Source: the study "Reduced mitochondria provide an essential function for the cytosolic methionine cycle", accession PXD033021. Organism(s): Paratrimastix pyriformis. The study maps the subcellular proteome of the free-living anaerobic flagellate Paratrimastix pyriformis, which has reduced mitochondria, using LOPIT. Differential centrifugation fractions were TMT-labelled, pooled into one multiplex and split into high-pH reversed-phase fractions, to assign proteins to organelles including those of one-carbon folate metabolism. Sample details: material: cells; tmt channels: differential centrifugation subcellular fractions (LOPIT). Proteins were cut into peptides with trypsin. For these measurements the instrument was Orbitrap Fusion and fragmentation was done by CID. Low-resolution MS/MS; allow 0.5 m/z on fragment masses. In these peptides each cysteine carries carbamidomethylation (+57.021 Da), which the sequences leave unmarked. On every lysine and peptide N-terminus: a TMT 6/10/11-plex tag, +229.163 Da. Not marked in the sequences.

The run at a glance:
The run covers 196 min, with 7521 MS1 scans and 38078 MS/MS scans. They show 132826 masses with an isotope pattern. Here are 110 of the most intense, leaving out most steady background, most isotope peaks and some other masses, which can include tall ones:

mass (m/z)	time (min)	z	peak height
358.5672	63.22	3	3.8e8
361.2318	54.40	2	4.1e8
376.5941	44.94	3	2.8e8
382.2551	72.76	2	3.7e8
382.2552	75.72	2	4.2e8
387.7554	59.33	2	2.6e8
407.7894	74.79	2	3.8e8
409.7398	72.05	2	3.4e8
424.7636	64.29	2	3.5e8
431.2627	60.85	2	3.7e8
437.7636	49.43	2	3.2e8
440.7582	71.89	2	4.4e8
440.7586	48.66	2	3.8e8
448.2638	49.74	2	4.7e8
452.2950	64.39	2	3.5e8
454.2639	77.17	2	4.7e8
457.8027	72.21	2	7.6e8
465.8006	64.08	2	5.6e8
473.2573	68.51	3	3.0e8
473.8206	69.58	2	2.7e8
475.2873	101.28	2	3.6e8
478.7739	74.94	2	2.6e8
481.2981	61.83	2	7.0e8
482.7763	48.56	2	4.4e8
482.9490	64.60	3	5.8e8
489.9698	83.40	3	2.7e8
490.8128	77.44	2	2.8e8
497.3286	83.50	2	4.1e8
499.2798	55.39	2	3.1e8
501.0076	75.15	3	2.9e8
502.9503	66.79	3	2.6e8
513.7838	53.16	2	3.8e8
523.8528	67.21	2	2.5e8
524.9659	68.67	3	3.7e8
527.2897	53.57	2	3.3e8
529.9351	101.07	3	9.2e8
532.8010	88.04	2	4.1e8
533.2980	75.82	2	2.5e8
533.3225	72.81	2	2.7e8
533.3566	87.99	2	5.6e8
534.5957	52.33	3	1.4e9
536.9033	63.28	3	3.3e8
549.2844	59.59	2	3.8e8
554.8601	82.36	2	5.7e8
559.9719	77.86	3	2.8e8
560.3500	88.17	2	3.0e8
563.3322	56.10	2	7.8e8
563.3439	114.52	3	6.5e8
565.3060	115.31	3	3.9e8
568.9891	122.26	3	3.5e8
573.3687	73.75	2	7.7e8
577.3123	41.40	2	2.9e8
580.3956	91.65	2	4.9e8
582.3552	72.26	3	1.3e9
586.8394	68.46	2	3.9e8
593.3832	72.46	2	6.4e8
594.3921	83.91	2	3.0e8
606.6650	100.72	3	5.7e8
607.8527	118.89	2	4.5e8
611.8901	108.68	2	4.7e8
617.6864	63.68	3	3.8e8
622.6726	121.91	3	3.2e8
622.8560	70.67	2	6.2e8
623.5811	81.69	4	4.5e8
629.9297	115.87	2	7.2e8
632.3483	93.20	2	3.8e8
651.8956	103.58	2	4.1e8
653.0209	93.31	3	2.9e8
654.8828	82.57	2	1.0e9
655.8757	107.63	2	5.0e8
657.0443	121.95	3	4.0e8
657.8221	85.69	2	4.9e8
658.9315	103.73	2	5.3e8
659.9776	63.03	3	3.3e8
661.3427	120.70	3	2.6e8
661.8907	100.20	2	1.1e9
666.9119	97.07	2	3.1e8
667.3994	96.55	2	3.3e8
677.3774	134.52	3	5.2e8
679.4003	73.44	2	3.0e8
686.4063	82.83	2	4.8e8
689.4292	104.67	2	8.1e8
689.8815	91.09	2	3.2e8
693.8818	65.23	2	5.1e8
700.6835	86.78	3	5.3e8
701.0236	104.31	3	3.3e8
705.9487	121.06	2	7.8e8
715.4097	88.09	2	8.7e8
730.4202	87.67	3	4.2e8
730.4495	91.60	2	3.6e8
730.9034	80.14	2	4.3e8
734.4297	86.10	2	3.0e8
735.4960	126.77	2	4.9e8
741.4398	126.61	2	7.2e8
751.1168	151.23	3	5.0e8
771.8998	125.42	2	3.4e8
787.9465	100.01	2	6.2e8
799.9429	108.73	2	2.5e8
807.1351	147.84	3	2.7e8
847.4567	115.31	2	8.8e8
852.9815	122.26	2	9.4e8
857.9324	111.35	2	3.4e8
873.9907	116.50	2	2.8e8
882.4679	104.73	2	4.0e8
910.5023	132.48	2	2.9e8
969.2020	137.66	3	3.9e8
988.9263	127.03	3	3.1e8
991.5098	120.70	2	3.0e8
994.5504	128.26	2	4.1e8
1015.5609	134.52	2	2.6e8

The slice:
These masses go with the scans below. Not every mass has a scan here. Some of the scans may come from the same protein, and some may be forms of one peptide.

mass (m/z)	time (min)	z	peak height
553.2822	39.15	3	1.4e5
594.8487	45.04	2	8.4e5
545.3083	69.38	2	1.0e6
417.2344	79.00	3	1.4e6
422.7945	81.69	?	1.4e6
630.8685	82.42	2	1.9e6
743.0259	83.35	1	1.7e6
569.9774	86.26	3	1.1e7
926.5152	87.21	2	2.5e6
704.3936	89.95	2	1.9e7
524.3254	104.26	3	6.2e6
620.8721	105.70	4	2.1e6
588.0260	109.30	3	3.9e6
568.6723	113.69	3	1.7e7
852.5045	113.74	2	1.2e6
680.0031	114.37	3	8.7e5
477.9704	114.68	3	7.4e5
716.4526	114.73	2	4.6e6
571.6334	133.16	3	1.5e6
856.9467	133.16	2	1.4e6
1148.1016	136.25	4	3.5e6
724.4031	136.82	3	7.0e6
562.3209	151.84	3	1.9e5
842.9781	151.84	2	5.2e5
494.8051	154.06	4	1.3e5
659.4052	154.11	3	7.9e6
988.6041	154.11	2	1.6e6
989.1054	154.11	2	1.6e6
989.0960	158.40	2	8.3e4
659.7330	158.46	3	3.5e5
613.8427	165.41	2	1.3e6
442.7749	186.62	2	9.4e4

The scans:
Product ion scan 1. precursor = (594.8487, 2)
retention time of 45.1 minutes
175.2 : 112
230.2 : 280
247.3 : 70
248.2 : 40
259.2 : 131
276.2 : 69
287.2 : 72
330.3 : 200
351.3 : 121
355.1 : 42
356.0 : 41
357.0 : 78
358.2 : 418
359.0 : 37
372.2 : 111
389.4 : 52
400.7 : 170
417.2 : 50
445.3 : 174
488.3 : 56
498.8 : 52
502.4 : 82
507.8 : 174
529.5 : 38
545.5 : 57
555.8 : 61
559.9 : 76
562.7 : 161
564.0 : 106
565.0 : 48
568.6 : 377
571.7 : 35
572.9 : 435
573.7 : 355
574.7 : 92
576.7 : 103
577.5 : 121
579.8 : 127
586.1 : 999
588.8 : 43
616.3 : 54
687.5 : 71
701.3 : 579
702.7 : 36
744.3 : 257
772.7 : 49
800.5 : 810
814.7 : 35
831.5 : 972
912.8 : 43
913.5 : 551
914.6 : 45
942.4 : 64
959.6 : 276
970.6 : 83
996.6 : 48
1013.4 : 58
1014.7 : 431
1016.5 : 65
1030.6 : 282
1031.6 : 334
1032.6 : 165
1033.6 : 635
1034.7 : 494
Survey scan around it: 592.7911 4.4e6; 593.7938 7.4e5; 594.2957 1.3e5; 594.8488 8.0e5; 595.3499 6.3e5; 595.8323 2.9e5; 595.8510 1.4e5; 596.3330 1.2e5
Assigned peaks:
  175.2 y1
  259.2 y2-NH3
  276.2 y2
  330.3 a1
  358.2 b1
  359.0 b1 13C
  372.2 y3-NH3
  389.4 y3
  417.2 a2
  445.3 b2
  488.3 y4
  502.4 b3
  586.1 precursor-H2O^2
  616.3 y5
  687.5 y6
  701.3 b5
  744.3 y7
  800.5 b6
  831.5 y8
  913.5 b7
  914.6 b7 13C
  996.6 b8-H2O
  1014.7 b8
Candidate: QSGAQVITR (99%)
Protein: Acyl-CoA synthetase (PAPYR_4350, A0ABQ8UNM6)

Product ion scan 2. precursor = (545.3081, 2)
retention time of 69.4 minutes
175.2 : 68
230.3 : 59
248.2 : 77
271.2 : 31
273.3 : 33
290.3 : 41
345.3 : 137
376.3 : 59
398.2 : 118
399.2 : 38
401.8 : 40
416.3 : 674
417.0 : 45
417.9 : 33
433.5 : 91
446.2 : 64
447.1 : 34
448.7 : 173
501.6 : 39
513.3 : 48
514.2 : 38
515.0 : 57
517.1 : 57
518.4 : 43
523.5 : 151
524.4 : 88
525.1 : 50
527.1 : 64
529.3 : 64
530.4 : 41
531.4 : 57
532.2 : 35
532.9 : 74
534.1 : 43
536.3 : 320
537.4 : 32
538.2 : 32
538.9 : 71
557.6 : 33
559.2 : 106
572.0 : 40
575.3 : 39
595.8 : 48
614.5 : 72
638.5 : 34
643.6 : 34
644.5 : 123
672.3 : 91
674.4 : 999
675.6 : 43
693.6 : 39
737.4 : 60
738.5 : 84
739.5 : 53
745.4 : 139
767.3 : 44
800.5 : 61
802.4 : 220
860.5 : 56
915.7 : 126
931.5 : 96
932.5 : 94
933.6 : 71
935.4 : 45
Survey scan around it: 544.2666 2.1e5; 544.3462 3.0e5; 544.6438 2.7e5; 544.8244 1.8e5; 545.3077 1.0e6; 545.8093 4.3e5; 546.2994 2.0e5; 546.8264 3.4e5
Assigned peaks:
  175.2 y1
  345.3 b1
  398.2 y3-H2O
  416.3 y3
  446.2 b2
  513.3 y4-H2O
  536.3 precursor-H2O^2
  559.2 b3
  644.5 y5
  674.4 b4
  745.4 y6
  802.4 b5
  915.7 b6
Candidate: DTLDQLR (99%)
Protein: Uncharacterized protein (PAPYR_10124, A0ABQ8UCD7)

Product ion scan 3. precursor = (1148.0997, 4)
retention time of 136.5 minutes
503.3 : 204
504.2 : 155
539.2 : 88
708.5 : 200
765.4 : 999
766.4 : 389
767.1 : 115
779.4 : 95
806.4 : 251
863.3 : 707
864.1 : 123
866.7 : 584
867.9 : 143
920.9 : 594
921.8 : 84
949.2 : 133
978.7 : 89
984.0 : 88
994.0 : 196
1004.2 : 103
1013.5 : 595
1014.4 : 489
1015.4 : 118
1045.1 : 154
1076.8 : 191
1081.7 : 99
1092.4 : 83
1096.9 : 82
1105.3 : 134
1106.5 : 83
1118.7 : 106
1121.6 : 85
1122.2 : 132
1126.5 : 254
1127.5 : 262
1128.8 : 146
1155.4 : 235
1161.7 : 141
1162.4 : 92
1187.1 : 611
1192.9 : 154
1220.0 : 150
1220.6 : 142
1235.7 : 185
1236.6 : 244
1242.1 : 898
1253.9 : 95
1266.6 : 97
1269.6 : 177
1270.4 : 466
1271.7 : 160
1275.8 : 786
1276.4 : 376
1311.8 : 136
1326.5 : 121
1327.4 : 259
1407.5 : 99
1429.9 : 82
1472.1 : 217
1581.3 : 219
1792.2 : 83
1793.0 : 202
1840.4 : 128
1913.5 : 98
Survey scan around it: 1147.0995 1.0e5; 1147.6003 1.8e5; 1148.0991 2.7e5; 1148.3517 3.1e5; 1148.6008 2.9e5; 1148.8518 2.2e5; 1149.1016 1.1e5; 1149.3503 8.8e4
Assigned peaks:
  539.2 y2
  708.5 b11^2
  765.4 y4
  766.4 y4 13C
  779.4 b5
  806.4 b13^2
  863.3 b14^2
  866.7 y5
  867.9 y5 13C
  920.9 b15^2
  949.2 b16^2
  978.7 b7
  1013.5 y6
  1014.4 y6 13C
  1105.3 b19^2
  1118.7 a9
  1126.5 y7
  1161.7 b20^2
  1192.9 b31^3
  1242.1 b32^3
  1270.4 b22^2
  1275.8 b33^3
  1326.5 b23^2
Candidate: LHALDAQPALRPVIN(+0.98)GPNTLGCICQGYSNTIFTPEYK picked at isotope +1 (90%)
Protein: Acyl-CoA synthetase (PAPYR_4350, A0ABQ8UNM6)

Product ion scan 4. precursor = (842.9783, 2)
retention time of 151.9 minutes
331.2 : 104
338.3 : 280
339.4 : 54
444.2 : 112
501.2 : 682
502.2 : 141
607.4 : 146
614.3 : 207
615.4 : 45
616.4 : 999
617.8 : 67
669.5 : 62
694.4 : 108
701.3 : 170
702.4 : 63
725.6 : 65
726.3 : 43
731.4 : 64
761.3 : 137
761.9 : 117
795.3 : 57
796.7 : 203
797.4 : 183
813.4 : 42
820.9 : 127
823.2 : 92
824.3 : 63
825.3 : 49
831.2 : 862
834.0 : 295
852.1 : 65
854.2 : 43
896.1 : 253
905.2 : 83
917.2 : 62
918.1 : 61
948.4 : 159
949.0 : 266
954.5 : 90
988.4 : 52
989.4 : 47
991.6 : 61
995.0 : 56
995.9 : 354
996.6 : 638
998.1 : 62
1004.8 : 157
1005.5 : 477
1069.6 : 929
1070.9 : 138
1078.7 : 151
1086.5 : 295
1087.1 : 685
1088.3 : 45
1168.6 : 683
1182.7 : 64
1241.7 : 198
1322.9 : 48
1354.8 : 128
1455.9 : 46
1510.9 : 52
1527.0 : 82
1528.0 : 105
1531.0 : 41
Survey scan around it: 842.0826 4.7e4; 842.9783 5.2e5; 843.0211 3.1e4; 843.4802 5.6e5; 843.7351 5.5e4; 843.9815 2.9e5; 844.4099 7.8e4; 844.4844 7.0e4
Assigned peaks:
  331.2 b1
  444.2 b2
  607.4 b3
  616.4 y6
  694.4 b4
  731.4 y7
  813.4 a5
  834.0 precursor-H2O^2
  954.5 b6
  991.6 y9
  1069.6 b7
  1078.7 y10
  1182.7 b8
  1241.7 y11
  1322.9 b10-H2O
  1354.8 y12
  1510.9 b12
Candidate: TLYSFLDLGTIGR (99%)
Protein: Uncharacterized protein (PAPYR_10124, A0ABQ8UCD7)

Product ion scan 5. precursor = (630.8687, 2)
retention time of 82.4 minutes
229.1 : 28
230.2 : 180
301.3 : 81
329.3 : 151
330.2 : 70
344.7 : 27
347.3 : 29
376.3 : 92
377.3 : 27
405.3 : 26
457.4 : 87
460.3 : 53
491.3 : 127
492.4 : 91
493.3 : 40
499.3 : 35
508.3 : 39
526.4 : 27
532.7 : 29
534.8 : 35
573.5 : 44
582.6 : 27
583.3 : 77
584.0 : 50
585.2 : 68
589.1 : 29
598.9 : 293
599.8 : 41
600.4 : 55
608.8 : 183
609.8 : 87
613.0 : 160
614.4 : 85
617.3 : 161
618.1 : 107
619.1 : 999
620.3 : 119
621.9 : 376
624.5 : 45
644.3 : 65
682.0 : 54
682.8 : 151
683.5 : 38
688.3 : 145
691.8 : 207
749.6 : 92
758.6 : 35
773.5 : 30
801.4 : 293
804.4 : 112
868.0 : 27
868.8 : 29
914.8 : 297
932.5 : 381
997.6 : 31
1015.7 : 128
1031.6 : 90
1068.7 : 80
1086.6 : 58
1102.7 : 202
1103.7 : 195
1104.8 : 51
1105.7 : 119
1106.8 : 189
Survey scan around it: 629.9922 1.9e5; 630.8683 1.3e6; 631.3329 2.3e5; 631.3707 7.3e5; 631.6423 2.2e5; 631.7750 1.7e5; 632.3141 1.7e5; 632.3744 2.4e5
Assigned peaks:
  229.1 y2-NH3
  301.3 a1
  329.3 b1
  347.3 y3
  457.4 b2
  460.3 y4
  600.4 b3-NH3
  617.3 b3
  621.9 precursor-H2O^2
  644.3 y6
  688.3 b4
  773.5 a5
  801.4 b5
  804.4 y7
  932.5 y8
  997.6 b7-H2O
  1015.7 b7
  1068.7 b8-H2O
  1086.6 b8
Candidate: VQCALLTAR (99%)
Protein: Uncharacterized protein (PAPYR_6386, A0ABQ8UGT3)

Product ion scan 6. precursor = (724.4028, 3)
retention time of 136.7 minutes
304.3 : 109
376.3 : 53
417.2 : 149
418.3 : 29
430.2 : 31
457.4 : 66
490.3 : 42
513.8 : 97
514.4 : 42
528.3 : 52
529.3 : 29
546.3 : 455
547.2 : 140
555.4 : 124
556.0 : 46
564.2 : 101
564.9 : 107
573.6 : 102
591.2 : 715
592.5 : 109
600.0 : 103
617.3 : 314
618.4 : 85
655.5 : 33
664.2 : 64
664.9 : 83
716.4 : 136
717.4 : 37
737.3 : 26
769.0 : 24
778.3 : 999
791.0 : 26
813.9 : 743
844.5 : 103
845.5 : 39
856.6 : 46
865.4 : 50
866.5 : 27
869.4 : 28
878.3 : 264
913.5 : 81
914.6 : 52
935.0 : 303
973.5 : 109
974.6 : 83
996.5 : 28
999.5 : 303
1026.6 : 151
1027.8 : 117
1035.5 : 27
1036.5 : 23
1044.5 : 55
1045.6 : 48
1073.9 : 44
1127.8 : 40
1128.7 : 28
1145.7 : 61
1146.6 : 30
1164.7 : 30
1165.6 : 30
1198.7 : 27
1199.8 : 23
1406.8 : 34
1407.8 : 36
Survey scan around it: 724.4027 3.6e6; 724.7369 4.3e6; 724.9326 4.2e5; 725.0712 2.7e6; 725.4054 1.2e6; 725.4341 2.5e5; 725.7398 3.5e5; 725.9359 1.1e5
Assigned peaks:
  304.3 y2
  417.2 y3
  418.3 y3 13C
  490.3 b2
  513.8 y9-H2O^2 or b8^2
  528.3 y4-H2O
  546.3 y4
  547.2 y4 13C
  555.4 b9-H2O^2
  564.2 b9^2 or y10-H2O^2
  573.6 y10^2
  591.2 b10-H2O^2 or b3
  600.0 b10^2
  617.3 y5
  618.4 y5 13C
  655.5 b11-H2O^2
  716.4 y6
  717.4 y6 13C
  769.0 b13-H2O^2
  778.3 b13^2
  791.0 y15^2
  813.9 b14^2
  844.5 y7
  845.5 y7 13C
  856.6 b6
  878.3 b15^2
  913.5 b7
  914.6 b7 13C
  935.0 b16^2
  973.5 y8
  974.6 y8 13C
  999.5 b17^2
  1026.6 b8
  1027.8 b8 13C
  1044.5 y9
  1127.8 b9
  1128.7 b9 13C
  1145.7 y10
  1146.6 y10 13C
  1198.7 b10
  1199.8 b10 13C
Candidate: FLTPPAGITAEQVAELER (99%)
Protein: Acyl-CoA synthetase (PAPYR_4350, A0ABQ8UNM6)

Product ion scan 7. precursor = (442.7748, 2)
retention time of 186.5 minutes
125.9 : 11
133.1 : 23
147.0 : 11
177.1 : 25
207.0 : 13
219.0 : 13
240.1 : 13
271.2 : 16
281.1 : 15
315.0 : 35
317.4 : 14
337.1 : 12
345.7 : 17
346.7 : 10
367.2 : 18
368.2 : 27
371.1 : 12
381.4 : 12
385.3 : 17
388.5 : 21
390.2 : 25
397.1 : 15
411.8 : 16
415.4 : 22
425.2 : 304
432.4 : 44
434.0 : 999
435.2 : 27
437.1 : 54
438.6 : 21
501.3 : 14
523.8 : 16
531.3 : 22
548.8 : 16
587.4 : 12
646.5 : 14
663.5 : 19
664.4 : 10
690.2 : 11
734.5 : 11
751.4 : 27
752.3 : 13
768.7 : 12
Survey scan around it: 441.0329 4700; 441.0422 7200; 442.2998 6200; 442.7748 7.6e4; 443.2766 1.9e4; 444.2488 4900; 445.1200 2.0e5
Assigned peaks: no ion series assigned
Candidate: no peptide assigned

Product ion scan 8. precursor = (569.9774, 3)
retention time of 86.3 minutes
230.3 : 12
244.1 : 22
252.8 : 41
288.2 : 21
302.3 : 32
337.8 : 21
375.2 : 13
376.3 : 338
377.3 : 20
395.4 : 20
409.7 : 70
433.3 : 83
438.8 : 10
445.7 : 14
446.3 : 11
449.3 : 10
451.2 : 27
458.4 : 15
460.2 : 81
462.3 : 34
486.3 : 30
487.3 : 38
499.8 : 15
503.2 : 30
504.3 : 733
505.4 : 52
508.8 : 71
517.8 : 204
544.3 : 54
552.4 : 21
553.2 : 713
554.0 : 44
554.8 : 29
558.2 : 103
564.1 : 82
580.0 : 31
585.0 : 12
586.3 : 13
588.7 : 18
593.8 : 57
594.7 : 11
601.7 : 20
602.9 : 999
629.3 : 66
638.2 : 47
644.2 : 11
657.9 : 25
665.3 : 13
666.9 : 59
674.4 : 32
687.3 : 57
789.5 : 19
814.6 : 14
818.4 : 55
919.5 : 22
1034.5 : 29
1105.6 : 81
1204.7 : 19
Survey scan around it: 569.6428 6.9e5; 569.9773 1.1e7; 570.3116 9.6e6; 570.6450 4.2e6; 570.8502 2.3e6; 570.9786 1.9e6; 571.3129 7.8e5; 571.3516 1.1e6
Assigned peaks:
  252.8 y2^2
  302.3 y3^2
  337.8 y4^2
  376.3 y1
  377.3 y1 13C
  409.7 b5^2
  451.2 b6-H2O^2
  460.2 b6^2
  462.3 b2
  486.3 y2-H2O
  487.3 y2-NH3
  504.3 y2
  505.4 y2 13C
  508.8 b7-H2O^2
  517.8 b7^2
  544.3 b8-H2O^2
  553.2 b8^2
  564.1 precursor-H2O^3
  593.8 b9-H2O^2
  602.9 b9^2
  657.9 b10-H2O^2
  666.9 b10^2
  687.3 b4
  789.5 y5
  818.4 b5
  919.5 b6
  1034.5 b7
  1105.6 b8
  1204.7 b9
Candidate: MTPQMTDAVQK (99%)
Protein: Uncharacterized protein (PAPYR_6386, A0ABQ8UGT3)

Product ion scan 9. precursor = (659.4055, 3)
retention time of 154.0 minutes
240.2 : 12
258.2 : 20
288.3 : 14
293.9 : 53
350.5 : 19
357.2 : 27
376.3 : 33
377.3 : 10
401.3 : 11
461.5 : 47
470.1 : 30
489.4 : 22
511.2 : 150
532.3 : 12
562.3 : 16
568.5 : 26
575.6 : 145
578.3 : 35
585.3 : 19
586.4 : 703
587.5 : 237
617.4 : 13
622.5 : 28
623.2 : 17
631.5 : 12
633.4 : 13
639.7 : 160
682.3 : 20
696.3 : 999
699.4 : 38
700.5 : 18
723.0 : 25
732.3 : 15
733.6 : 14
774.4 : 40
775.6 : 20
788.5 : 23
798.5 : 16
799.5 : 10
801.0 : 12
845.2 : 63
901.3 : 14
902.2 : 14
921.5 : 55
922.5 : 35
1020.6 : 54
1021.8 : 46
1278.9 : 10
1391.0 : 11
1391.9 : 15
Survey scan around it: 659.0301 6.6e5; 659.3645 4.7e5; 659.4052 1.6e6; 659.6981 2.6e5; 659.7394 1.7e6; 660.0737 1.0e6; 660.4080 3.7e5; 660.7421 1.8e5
Assigned peaks:
  293.9 y3^2
  376.3 y1
  461.5 b6^2
  489.4 y2
  511.2 b7^2
  562.3 b3
  568.5 y3-H2O
  575.6 b8^2
  586.4 y3
  587.5 y3 13C
  639.7 b9^2
  696.3 b10^2
  774.4 b5
  775.6 b5 13C
  921.5 b6
  922.5 b6 13C
  1020.6 b7
Candidate: FQGVLFVEQLPLK (99%)
Protein: Acyl-CoA synthetase (PAPYR_4350, A0ABQ8UNM6)

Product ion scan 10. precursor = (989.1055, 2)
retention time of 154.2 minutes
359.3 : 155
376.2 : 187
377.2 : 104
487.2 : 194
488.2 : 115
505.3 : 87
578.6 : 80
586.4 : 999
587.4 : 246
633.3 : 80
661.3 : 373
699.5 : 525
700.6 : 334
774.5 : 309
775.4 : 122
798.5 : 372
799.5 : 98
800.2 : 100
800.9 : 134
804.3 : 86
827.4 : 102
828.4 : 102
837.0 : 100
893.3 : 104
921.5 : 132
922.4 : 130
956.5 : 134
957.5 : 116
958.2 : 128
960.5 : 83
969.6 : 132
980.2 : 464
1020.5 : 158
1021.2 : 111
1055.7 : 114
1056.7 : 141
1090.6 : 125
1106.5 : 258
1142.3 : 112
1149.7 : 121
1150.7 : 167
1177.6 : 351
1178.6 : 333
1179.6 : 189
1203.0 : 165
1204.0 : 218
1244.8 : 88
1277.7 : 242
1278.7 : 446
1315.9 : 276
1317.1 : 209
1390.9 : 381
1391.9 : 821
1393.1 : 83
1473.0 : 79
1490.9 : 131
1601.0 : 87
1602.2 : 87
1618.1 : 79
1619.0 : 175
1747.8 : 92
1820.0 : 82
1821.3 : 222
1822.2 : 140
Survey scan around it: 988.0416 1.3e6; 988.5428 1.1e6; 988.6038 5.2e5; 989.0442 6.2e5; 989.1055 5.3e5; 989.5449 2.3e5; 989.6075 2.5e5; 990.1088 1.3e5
Assigned peaks:
  359.3 y1-NH3
  376.2 y1
  377.2 b1
  487.2 b2-H2O
  505.3 b2
  586.4 y3
  587.4 y3 13C
  633.3 a4
  661.3 b4
  699.5 y4
  774.5 b5
  775.4 b5 13C
  921.5 b6
  956.5 y6
  1020.5 b7
  1055.7 y7
  1149.7 b8
  1277.7 b9
  1315.9 y9
  1317.1 y9 13C
  1390.9 b10
  1601.0 b12
  1602.2 b12 13C
Candidate: FQGVLFVEQLPLK picked at isotope +1 (99%)
Protein: Acyl-CoA synthetase (PAPYR_4350, A0ABQ8UNM6)

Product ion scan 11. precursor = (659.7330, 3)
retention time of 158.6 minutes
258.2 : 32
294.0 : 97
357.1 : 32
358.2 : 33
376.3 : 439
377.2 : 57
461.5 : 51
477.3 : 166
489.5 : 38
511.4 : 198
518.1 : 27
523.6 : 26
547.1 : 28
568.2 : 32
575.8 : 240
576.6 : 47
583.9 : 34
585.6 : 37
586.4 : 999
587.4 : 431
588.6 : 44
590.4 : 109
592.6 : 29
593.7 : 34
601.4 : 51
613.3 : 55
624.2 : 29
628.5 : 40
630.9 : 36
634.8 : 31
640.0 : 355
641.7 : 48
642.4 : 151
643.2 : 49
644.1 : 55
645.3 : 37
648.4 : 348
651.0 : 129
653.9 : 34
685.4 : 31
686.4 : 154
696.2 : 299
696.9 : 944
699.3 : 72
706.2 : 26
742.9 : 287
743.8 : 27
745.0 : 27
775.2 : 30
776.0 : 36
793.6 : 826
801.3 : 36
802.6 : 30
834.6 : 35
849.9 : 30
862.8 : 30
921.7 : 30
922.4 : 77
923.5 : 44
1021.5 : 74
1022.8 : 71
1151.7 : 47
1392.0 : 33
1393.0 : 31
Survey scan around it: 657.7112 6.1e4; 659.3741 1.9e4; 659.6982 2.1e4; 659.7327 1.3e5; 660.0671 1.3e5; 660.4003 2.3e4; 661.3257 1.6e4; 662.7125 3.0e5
Against scan 9, the neutral mass is about 0.98 Da heavier. Shared peaks include that scan's b7^2, b8^2, b9^2, b10^2, y1, y3 and y3^2.
Assigned peaks:
  294.0 y3^2
  376.3 y1
  511.4 b7^2
  575.8 b8^2
  586.4 y3
  587.4 y3 13C
  630.9 b9-H2O^2
  640.0 b9^2
  696.2 b10^2
  922.4 b6
  923.5 b6 13C
  1021.5 b7
Candidate: FQ(+0.98)GVLFVEQLPLK (90%)
Protein: Acyl-CoA synthetase (PAPYR_4350, A0ABQ8UNM6)

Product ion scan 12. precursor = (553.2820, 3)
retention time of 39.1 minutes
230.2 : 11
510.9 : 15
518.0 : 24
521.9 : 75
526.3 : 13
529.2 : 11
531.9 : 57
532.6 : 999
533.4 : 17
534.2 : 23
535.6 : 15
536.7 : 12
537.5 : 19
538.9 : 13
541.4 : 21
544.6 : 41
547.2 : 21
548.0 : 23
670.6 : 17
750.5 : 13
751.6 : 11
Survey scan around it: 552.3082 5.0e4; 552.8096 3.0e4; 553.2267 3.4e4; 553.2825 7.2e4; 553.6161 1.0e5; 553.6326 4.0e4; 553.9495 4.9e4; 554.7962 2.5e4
Assigned peaks: no ion series assigned
Candidate: unknown

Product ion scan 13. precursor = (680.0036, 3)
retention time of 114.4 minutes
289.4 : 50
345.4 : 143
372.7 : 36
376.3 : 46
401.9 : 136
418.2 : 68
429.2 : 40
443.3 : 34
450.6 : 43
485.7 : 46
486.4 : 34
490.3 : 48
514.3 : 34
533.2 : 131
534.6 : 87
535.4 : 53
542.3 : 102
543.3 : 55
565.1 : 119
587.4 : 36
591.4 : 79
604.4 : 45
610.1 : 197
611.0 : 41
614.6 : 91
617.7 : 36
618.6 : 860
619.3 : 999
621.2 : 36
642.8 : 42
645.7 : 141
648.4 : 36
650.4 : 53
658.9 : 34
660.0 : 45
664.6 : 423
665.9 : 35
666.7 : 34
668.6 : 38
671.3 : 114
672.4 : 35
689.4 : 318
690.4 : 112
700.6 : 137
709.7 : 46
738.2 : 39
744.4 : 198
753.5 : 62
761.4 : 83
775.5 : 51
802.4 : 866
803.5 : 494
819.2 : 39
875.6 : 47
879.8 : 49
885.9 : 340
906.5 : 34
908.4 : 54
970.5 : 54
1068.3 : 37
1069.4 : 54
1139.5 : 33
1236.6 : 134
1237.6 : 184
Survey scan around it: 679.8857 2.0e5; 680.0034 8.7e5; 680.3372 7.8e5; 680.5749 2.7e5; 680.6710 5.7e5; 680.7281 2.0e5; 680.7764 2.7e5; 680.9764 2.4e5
Assigned peaks:
  345.4 b4^2
  401.9 b5^2
  418.2 y3
  429.2 b2
  485.7 b7^2
  514.3 a3
  533.2 y4
  534.6 y8^2
  542.3 b3
  618.6 y10^2
  689.4 b4
  690.4 b4 13C
  744.4 b11-H2O^2 or y6-NH3
  753.5 b11^2
  761.4 y6
  802.4 b5
  803.5 b5 13C
  908.4 y7
  970.5 b7
  1139.5 y9
  1236.6 y10
Candidate: AQIFLPACM(+15.99)DLDENR (99%)
Protein: Acyl-CoA synthetase (PAPYR_4350, A0ABQ8UNM6)

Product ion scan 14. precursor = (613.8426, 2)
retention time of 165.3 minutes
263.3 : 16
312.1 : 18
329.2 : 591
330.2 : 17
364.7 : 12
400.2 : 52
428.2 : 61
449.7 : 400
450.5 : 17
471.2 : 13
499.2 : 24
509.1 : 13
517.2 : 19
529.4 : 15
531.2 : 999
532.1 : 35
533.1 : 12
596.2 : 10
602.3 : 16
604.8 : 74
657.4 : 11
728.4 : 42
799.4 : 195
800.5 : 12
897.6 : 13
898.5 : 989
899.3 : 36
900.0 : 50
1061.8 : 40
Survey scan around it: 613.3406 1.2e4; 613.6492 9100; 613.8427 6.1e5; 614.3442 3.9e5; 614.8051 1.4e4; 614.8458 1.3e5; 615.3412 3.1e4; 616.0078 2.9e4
Assigned peaks:
  329.2 y2
  428.2 y3
  499.2 y4
  604.8 precursor-H2O^2
  657.4 b3
  728.4 b4
  799.4 b5
  800.5 b5 13C
  898.5 b6
  1061.8 b7
Candidate: LQWAAVYF (99%)
Protein: Acyl-CoA synthetase (PAPYR_4350, A0ABQ8UNM6)

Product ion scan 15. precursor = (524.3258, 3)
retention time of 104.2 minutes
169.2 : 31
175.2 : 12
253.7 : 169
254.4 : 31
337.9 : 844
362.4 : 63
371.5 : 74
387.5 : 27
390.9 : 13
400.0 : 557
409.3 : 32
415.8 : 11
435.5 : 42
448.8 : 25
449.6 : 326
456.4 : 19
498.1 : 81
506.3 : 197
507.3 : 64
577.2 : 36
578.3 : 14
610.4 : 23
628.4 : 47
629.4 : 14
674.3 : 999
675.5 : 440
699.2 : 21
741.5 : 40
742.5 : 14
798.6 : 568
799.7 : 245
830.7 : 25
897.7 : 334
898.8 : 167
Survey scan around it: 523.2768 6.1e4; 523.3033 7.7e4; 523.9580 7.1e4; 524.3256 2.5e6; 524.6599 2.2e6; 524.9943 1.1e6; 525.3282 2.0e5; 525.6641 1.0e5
Assigned peaks:
  175.2 y1
  253.7 y4^2
  337.9 y6^2
  387.5 y7^2
  400.0 b6^2
  409.3 y3
  449.6 b7^2
  456.4 b2
  498.1 b8^2
  506.3 y4
  507.3 y4 13C
  577.2 y5
  578.3 y5 13C
  610.4 b4-H2O
  628.4 b4
  629.4 b4 13C
  674.3 y6
  675.5 y6 13C
  699.2 b12^2
  741.5 b5
  742.5 b5 13C
  798.6 b6
  799.7 b6 13C
  897.7 b7
  898.8 b7 13C
Candidate: ILATLGVPAPPHR (99%)
Protein: Acyl-CoA synthetase (PAPYR_4350, A0ABQ8UNM6)

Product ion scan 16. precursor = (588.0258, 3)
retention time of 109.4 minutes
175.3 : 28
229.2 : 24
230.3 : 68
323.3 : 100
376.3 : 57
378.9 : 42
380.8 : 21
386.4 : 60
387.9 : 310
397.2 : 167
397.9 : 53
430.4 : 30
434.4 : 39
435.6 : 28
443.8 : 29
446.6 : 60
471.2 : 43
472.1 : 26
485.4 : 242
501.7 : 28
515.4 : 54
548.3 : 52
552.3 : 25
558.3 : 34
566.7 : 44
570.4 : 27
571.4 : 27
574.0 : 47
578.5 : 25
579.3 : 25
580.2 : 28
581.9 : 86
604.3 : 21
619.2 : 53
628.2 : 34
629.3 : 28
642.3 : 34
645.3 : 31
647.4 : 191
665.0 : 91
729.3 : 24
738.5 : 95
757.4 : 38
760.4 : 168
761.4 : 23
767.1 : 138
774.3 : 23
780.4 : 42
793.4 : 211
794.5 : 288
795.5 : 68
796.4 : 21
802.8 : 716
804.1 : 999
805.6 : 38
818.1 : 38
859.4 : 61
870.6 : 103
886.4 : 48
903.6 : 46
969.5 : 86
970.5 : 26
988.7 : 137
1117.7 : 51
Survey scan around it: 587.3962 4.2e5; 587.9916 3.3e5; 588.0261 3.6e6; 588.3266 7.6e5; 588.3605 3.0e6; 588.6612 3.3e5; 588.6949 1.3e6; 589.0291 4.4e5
Assigned peaks:
  175.3 y1
  323.3 y3^2
  380.8 b6^2
  387.9 y4^2
  430.4 b7^2
  434.4 b2
  515.4 y2-NH3
  548.3 b4
  558.3 y7^2
  581.9 precursor-H2O^3
  647.4 b5
  665.0 y10^2
  738.5 y11^2
  757.4 y4-NH3
  760.4 b6
  761.4 b6 13C
  794.5 b11^2
  859.4 b7
  903.6 y5
  988.7 b8
  1117.7 b9
Candidate: GFGGVLVEELKR (99%)
Protein: Acyl-CoA synthetase (PAPYR_4350, A0ABQ8UNM6)

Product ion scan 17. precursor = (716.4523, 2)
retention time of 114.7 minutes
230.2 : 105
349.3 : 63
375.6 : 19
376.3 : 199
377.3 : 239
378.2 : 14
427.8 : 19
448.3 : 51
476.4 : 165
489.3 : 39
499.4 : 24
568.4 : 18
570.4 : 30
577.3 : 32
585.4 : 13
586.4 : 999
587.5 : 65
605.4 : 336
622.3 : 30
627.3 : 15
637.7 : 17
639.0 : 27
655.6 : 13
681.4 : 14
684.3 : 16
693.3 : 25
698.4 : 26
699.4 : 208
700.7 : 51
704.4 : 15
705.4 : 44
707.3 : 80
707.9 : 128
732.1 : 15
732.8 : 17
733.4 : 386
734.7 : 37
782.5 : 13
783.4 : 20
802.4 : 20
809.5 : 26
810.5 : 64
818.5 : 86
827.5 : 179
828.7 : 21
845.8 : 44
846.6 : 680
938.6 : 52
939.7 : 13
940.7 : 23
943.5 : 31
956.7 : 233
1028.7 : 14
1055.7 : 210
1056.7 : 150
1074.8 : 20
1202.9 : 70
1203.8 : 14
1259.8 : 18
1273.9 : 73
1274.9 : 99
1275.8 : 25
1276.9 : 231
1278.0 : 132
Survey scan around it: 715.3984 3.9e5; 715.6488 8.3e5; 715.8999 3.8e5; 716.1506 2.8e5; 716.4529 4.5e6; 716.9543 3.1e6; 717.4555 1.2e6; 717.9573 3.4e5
Relative to scan 9, the neutral mass is about 544.30 Da lighter. Shared peaks include that scan's y1, y2 and y3. Moved by the same mass: that scan's b6 to 377.3 (b1 here), b7 to 476.4 (b2 here).
Assigned peaks:
  349.3 a1
  376.3 y1
  377.3 b1
  378.2 b1 13C
  448.3 a2
  476.4 b2
  489.3 y2
  577.3 a3
  586.4 y3
  605.4 b3
  699.4 y4
  705.4 a4
  707.3 precursor-H2O^2
  733.4 b4
  809.5 y5-H2O
  810.5 y5-NH3
  818.5 a5
  827.5 y5
  828.7 y5 13C
  846.6 b5
  938.6 y6-H2O
  939.7 y6-H2O 13C
  943.5 b6
  956.7 y6
  1055.7 y7
Candidate: FVEQLPLK (99%)
Protein: Acyl-CoA synthetase (PAPYR_4350, A0ABQ8UNM6)

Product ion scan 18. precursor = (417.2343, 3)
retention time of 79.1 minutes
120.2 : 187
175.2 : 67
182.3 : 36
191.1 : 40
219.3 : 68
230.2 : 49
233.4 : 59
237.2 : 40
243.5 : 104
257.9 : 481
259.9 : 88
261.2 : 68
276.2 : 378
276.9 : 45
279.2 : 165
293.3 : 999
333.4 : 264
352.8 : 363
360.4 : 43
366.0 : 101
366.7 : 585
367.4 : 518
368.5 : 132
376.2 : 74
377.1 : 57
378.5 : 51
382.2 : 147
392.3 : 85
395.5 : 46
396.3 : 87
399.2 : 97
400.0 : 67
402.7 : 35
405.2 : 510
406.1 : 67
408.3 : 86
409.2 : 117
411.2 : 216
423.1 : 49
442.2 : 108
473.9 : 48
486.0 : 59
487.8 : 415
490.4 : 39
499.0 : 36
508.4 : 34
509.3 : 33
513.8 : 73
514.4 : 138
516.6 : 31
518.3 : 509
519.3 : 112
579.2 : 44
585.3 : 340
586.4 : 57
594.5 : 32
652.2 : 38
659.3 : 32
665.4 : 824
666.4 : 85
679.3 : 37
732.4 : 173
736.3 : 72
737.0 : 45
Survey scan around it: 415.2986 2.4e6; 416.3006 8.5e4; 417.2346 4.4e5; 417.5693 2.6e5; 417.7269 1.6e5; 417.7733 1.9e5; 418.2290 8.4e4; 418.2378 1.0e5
Assigned peaks:
  120.2 imm. F
  175.2 y1
  257.9 b2^2
  259.9 y4^2
  276.2 y2
  293.3 b3^2
  333.4 y5^2
  366.7 b4^2
  405.2 y3
  406.1 y3 13C
  411.2 precursor-H2O^3
  442.2 y7^2
  487.8 b6^2
  514.4 b2
  518.3 y4
  519.3 y4 13C
  585.3 b3
  586.4 b3 13C
  665.4 y5
  666.4 y5 13C
  732.4 b4
Candidate: HFAFLETR (99%)
Protein: Uncharacterized protein (PAPYR_6386, A0ABQ8UGT3)

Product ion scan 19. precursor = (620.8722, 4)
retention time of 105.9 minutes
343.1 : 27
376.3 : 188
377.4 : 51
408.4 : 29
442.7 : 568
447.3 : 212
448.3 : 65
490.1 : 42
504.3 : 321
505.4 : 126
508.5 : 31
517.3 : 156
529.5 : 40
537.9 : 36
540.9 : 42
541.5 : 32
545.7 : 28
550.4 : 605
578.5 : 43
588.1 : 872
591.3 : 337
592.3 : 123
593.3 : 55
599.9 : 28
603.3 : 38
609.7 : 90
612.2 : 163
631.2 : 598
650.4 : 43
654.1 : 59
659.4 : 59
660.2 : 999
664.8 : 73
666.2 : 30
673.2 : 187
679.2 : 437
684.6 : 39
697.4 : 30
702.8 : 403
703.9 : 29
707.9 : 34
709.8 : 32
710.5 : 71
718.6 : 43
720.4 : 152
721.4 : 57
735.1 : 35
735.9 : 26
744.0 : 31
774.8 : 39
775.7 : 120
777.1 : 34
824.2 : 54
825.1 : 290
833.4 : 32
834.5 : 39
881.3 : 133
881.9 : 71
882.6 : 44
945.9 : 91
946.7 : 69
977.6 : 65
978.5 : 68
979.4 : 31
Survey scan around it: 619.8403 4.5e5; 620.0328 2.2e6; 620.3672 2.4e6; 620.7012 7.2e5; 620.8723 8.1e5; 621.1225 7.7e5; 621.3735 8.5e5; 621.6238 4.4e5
Assigned peaks:
  376.3 y1
  377.4 y1 13C
  447.3 y2
  448.3 y2 13C
  504.3 y3
  505.4 y3 13C
  517.3 b9^3
  550.4 b10^3
  591.3 y4
  592.3 y4 13C
  660.2 b7^2 or b13^3
  702.8 b15^3
  720.4 y5
  721.4 y5 13C
  833.4 y6
  881.3 b11^2
  882.6 y12^2
  945.9 b12^2
Candidate: RYPAKPFVMVLESGAK (95%)
Protein: Acyl-CoA synthetase (PAPYR_4350, A0ABQ8UNM6)

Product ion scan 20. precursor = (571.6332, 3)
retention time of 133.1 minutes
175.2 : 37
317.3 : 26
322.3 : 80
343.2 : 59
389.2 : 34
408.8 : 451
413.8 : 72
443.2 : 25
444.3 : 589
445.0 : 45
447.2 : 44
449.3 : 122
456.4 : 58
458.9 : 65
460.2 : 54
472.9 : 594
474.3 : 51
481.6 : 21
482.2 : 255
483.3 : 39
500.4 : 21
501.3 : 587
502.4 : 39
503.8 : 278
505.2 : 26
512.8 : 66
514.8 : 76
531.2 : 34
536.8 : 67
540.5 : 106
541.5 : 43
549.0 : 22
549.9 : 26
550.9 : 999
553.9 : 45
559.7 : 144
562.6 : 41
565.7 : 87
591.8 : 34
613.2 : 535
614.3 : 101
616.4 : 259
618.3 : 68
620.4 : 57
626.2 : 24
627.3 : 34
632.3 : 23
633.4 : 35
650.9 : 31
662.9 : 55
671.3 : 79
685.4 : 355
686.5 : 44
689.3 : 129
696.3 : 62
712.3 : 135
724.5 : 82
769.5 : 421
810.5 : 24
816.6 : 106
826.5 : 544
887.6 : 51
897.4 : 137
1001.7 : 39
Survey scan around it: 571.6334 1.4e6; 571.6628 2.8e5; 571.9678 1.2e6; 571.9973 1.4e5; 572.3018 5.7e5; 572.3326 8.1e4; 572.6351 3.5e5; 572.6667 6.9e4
Assigned peaks:
  175.2 y1
  322.3 y2
  408.8 b6^2
  413.8 y7^2
  444.3 b7^2
  449.3 y8^2
  472.9 b8^2
  482.2 y3
  501.3 b3 or b9^2
  514.8 y9^2
  550.9 b10^2
  565.7 precursor-H2O^3
  613.2 y4
  614.3 y4 13C
  616.4 b11^2
  685.4 b5
  686.5 b5 13C
  712.3 y5
  769.5 y6
  816.6 b6
  826.5 y7
  887.6 b7
  897.4 y8
  1001.7 b9
Candidate: TVAALMAGGVMCFR (99%)
Protein: Acyl-CoA synthetase (PAPYR_4350, A0ABQ8UNM6)

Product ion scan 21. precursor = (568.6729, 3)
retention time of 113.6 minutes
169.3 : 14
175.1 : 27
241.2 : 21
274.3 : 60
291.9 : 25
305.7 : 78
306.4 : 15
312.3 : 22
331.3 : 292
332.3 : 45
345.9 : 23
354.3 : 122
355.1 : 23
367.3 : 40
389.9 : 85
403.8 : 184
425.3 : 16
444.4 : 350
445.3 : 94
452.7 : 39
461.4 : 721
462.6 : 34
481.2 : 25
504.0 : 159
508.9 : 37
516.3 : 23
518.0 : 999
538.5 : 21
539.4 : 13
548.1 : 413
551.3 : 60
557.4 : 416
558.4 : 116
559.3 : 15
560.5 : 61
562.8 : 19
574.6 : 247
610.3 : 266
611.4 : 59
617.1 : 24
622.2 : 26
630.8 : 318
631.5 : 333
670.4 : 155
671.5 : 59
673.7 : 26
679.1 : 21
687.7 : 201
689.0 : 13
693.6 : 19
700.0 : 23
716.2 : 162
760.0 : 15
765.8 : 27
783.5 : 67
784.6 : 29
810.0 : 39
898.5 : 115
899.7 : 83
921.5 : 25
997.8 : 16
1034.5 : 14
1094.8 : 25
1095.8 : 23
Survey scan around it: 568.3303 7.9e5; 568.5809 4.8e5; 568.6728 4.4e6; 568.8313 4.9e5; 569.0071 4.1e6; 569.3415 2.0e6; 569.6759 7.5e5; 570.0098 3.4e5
Assigned peaks:
  175.1 y1
  241.2 b2^2
  274.3 y2
  305.7 b3^2
  331.3 y3
  354.3 b4^2
  367.3 b1
  403.8 b5^2
  444.4 y4
  445.3 y4 13C
  461.4 b6^2
  481.2 b2
  518.0 b7^2
  548.1 y10^2
  557.4 y5
  558.4 y5 13C
  574.6 b8^2
  610.3 b3
  611.4 b3 13C
  630.8 b9^2
  670.4 y6
  671.5 y6 13C
  687.7 b10^2
  716.2 b11^2
  765.8 b12^2
  783.5 y7
  784.6 y7 13C
  898.5 y8
  899.7 y8 13C
  921.5 b6
  997.8 y9
  1034.5 b7
  1094.8 y10
Candidate: HNEPVDLLLIGVR (99%)
Protein: Acyl-CoA synthetase (PAPYR_4350, A0ABQ8UNM6)

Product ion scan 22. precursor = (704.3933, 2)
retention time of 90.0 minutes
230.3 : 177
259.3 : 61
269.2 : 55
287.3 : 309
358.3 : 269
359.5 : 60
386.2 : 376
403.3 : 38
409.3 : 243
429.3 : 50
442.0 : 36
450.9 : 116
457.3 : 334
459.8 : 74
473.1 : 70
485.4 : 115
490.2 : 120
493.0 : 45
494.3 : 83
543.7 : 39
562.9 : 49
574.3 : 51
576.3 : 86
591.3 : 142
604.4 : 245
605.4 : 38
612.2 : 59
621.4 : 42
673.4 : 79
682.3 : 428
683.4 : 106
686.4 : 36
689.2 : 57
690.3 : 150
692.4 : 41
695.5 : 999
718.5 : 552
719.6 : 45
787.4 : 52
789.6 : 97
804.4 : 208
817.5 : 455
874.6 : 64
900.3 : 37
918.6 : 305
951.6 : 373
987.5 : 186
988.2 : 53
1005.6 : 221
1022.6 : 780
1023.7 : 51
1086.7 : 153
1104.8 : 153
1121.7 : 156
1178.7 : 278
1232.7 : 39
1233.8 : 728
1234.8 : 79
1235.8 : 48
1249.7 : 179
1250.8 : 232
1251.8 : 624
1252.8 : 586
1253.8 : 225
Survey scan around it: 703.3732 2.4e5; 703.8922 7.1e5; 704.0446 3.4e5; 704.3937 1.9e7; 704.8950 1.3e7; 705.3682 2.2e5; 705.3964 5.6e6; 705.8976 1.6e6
Assigned peaks:
  259.3 a1
  287.3 b1
  358.3 a2
  386.2 b2
  403.3 y3
  429.3 a3
  457.3 b3
  490.2 y4
  574.3 y5-NH3
  576.3 a4
  591.3 y5
  604.4 b4
  605.4 b4 13C
  673.4 y6-NH3
  690.3 y6
  695.5 precursor-H2O^2
  718.5 b5
  719.6 b5 13C
  787.4 y7-NH3
  789.6 a6
  804.4 y7
  817.5 b6
  918.6 b7
  951.6 y8
  1005.6 b8
  1022.6 y9
  1023.7 y9 13C
  1086.7 b9-H2O
  1104.8 b9
  1121.7 y10
  1233.8 b10
  1234.8 b10 13C
Candidate: GVAFNVTSVER (99%)
Protein: Acyl-CoA synthetase (PAPYR_4350, A0ABQ8UNM6)

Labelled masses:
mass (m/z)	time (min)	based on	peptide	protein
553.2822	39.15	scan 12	unlabelled	-
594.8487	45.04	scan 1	QSGAQVITR	Acyl-CoA synthetase (A0ABQ8UNM6)
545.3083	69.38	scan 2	DTLDQLR	Uncharacterized protein (A0ABQ8UCD7)
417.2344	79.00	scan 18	HFAFLETR	Uncharacterized protein (A0ABQ8UGT3)
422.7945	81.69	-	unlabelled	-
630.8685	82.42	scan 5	VQCALLTAR	Uncharacterized protein (A0ABQ8UGT3)
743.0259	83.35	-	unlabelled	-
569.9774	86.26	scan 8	MTPQMTDAVQK	Uncharacterized protein (A0ABQ8UGT3)
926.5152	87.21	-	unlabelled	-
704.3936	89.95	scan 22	GVAFNVTSVER	Acyl-CoA synthetase (A0ABQ8UNM6)
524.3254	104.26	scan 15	ILATLGVPAPPHR	Acyl-CoA synthetase (A0ABQ8UNM6)
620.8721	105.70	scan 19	RYPAKPFVMVLESGAK	Acyl-CoA synthetase (A0ABQ8UNM6)
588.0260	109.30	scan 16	GFGGVLVEELKR	Acyl-CoA synthetase (A0ABQ8UNM6)
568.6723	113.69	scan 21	HNEPVDLLLIGVR	Acyl-CoA synthetase (A0ABQ8UNM6)
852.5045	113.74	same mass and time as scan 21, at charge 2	HNEPVDLLLIGVR	Acyl-CoA synthetase (A0ABQ8UNM6)
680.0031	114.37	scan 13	AQIFLPACM(+15.99)DLDENR	Acyl-CoA synthetase (A0ABQ8UNM6)
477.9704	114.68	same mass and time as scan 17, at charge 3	FVEQLPLK	Acyl-CoA synthetase (A0ABQ8UNM6)
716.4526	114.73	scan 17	FVEQLPLK	Acyl-CoA synthetase (A0ABQ8UNM6)
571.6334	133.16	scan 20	TVAALMAGGVMCFR	Acyl-CoA synthetase (A0ABQ8UNM6)
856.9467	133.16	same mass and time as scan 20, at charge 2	TVAALMAGGVMCFR	Acyl-CoA synthetase (A0ABQ8UNM6)
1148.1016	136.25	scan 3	LHALDAQPALRPVIN(+0.98)GPNTLGCICQGYSNTIFTPEYK picked at isotope +1	Acyl-CoA synthetase (A0ABQ8UNM6)
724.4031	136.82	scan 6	FLTPPAGITAEQVAELER	Acyl-CoA synthetase (A0ABQ8UNM6)
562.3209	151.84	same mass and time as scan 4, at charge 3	TLYSFLDLGTIGR	Uncharacterized protein (A0ABQ8UCD7)
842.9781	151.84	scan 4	TLYSFLDLGTIGR	Uncharacterized protein (A0ABQ8UCD7)
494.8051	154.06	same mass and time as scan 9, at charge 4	FQGVLFVEQLPLK	Acyl-CoA synthetase (A0ABQ8UNM6)
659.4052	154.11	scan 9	FQGVLFVEQLPLK	Acyl-CoA synthetase (A0ABQ8UNM6)
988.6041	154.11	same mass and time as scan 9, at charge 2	FQGVLFVEQLPLK	Acyl-CoA synthetase (A0ABQ8UNM6)
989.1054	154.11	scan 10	FQGVLFVEQLPLK picked at isotope +1	Acyl-CoA synthetase (A0ABQ8UNM6)
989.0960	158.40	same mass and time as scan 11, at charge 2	FQ(+0.98)GVLFVEQLPLK	Acyl-CoA synthetase (A0ABQ8UNM6)
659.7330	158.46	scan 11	FQ(+0.98)GVLFVEQLPLK	Acyl-CoA synthetase (A0ABQ8UNM6)
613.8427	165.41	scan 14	LQWAAVYF	Acyl-CoA synthetase (A0ABQ8UNM6)
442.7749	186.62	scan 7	unlabelled	-

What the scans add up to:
- Scans 1, 3, 6, 9, 10, 11, 13, 14, 15, 16, 17, 19, 20, 21 and 22: 13 peptides of Acyl-CoA synthetase (PAPYR_4350, A0ABQ8UNM6). These scans cover residues 6-23, 42-54, 91-101, 118-130, 154-165, 172-186, 221-228, 378-390, 434-470, 486-494, 765-780 and 784-797 of its 818 residues.
- Scans 2 and 4: 2 peptides of Uncharacterized protein (PAPYR_10124, A0ABQ8UCD7). These scans cover residues 152-164 and 315-321 of its 601 residues.
- Scans 5, 8 and 18: 3 peptides of Uncharacterized protein (PAPYR_6386, A0ABQ8UGT3). These scans cover residues 2-10, 69-76 and 128-138 of its 163 residues.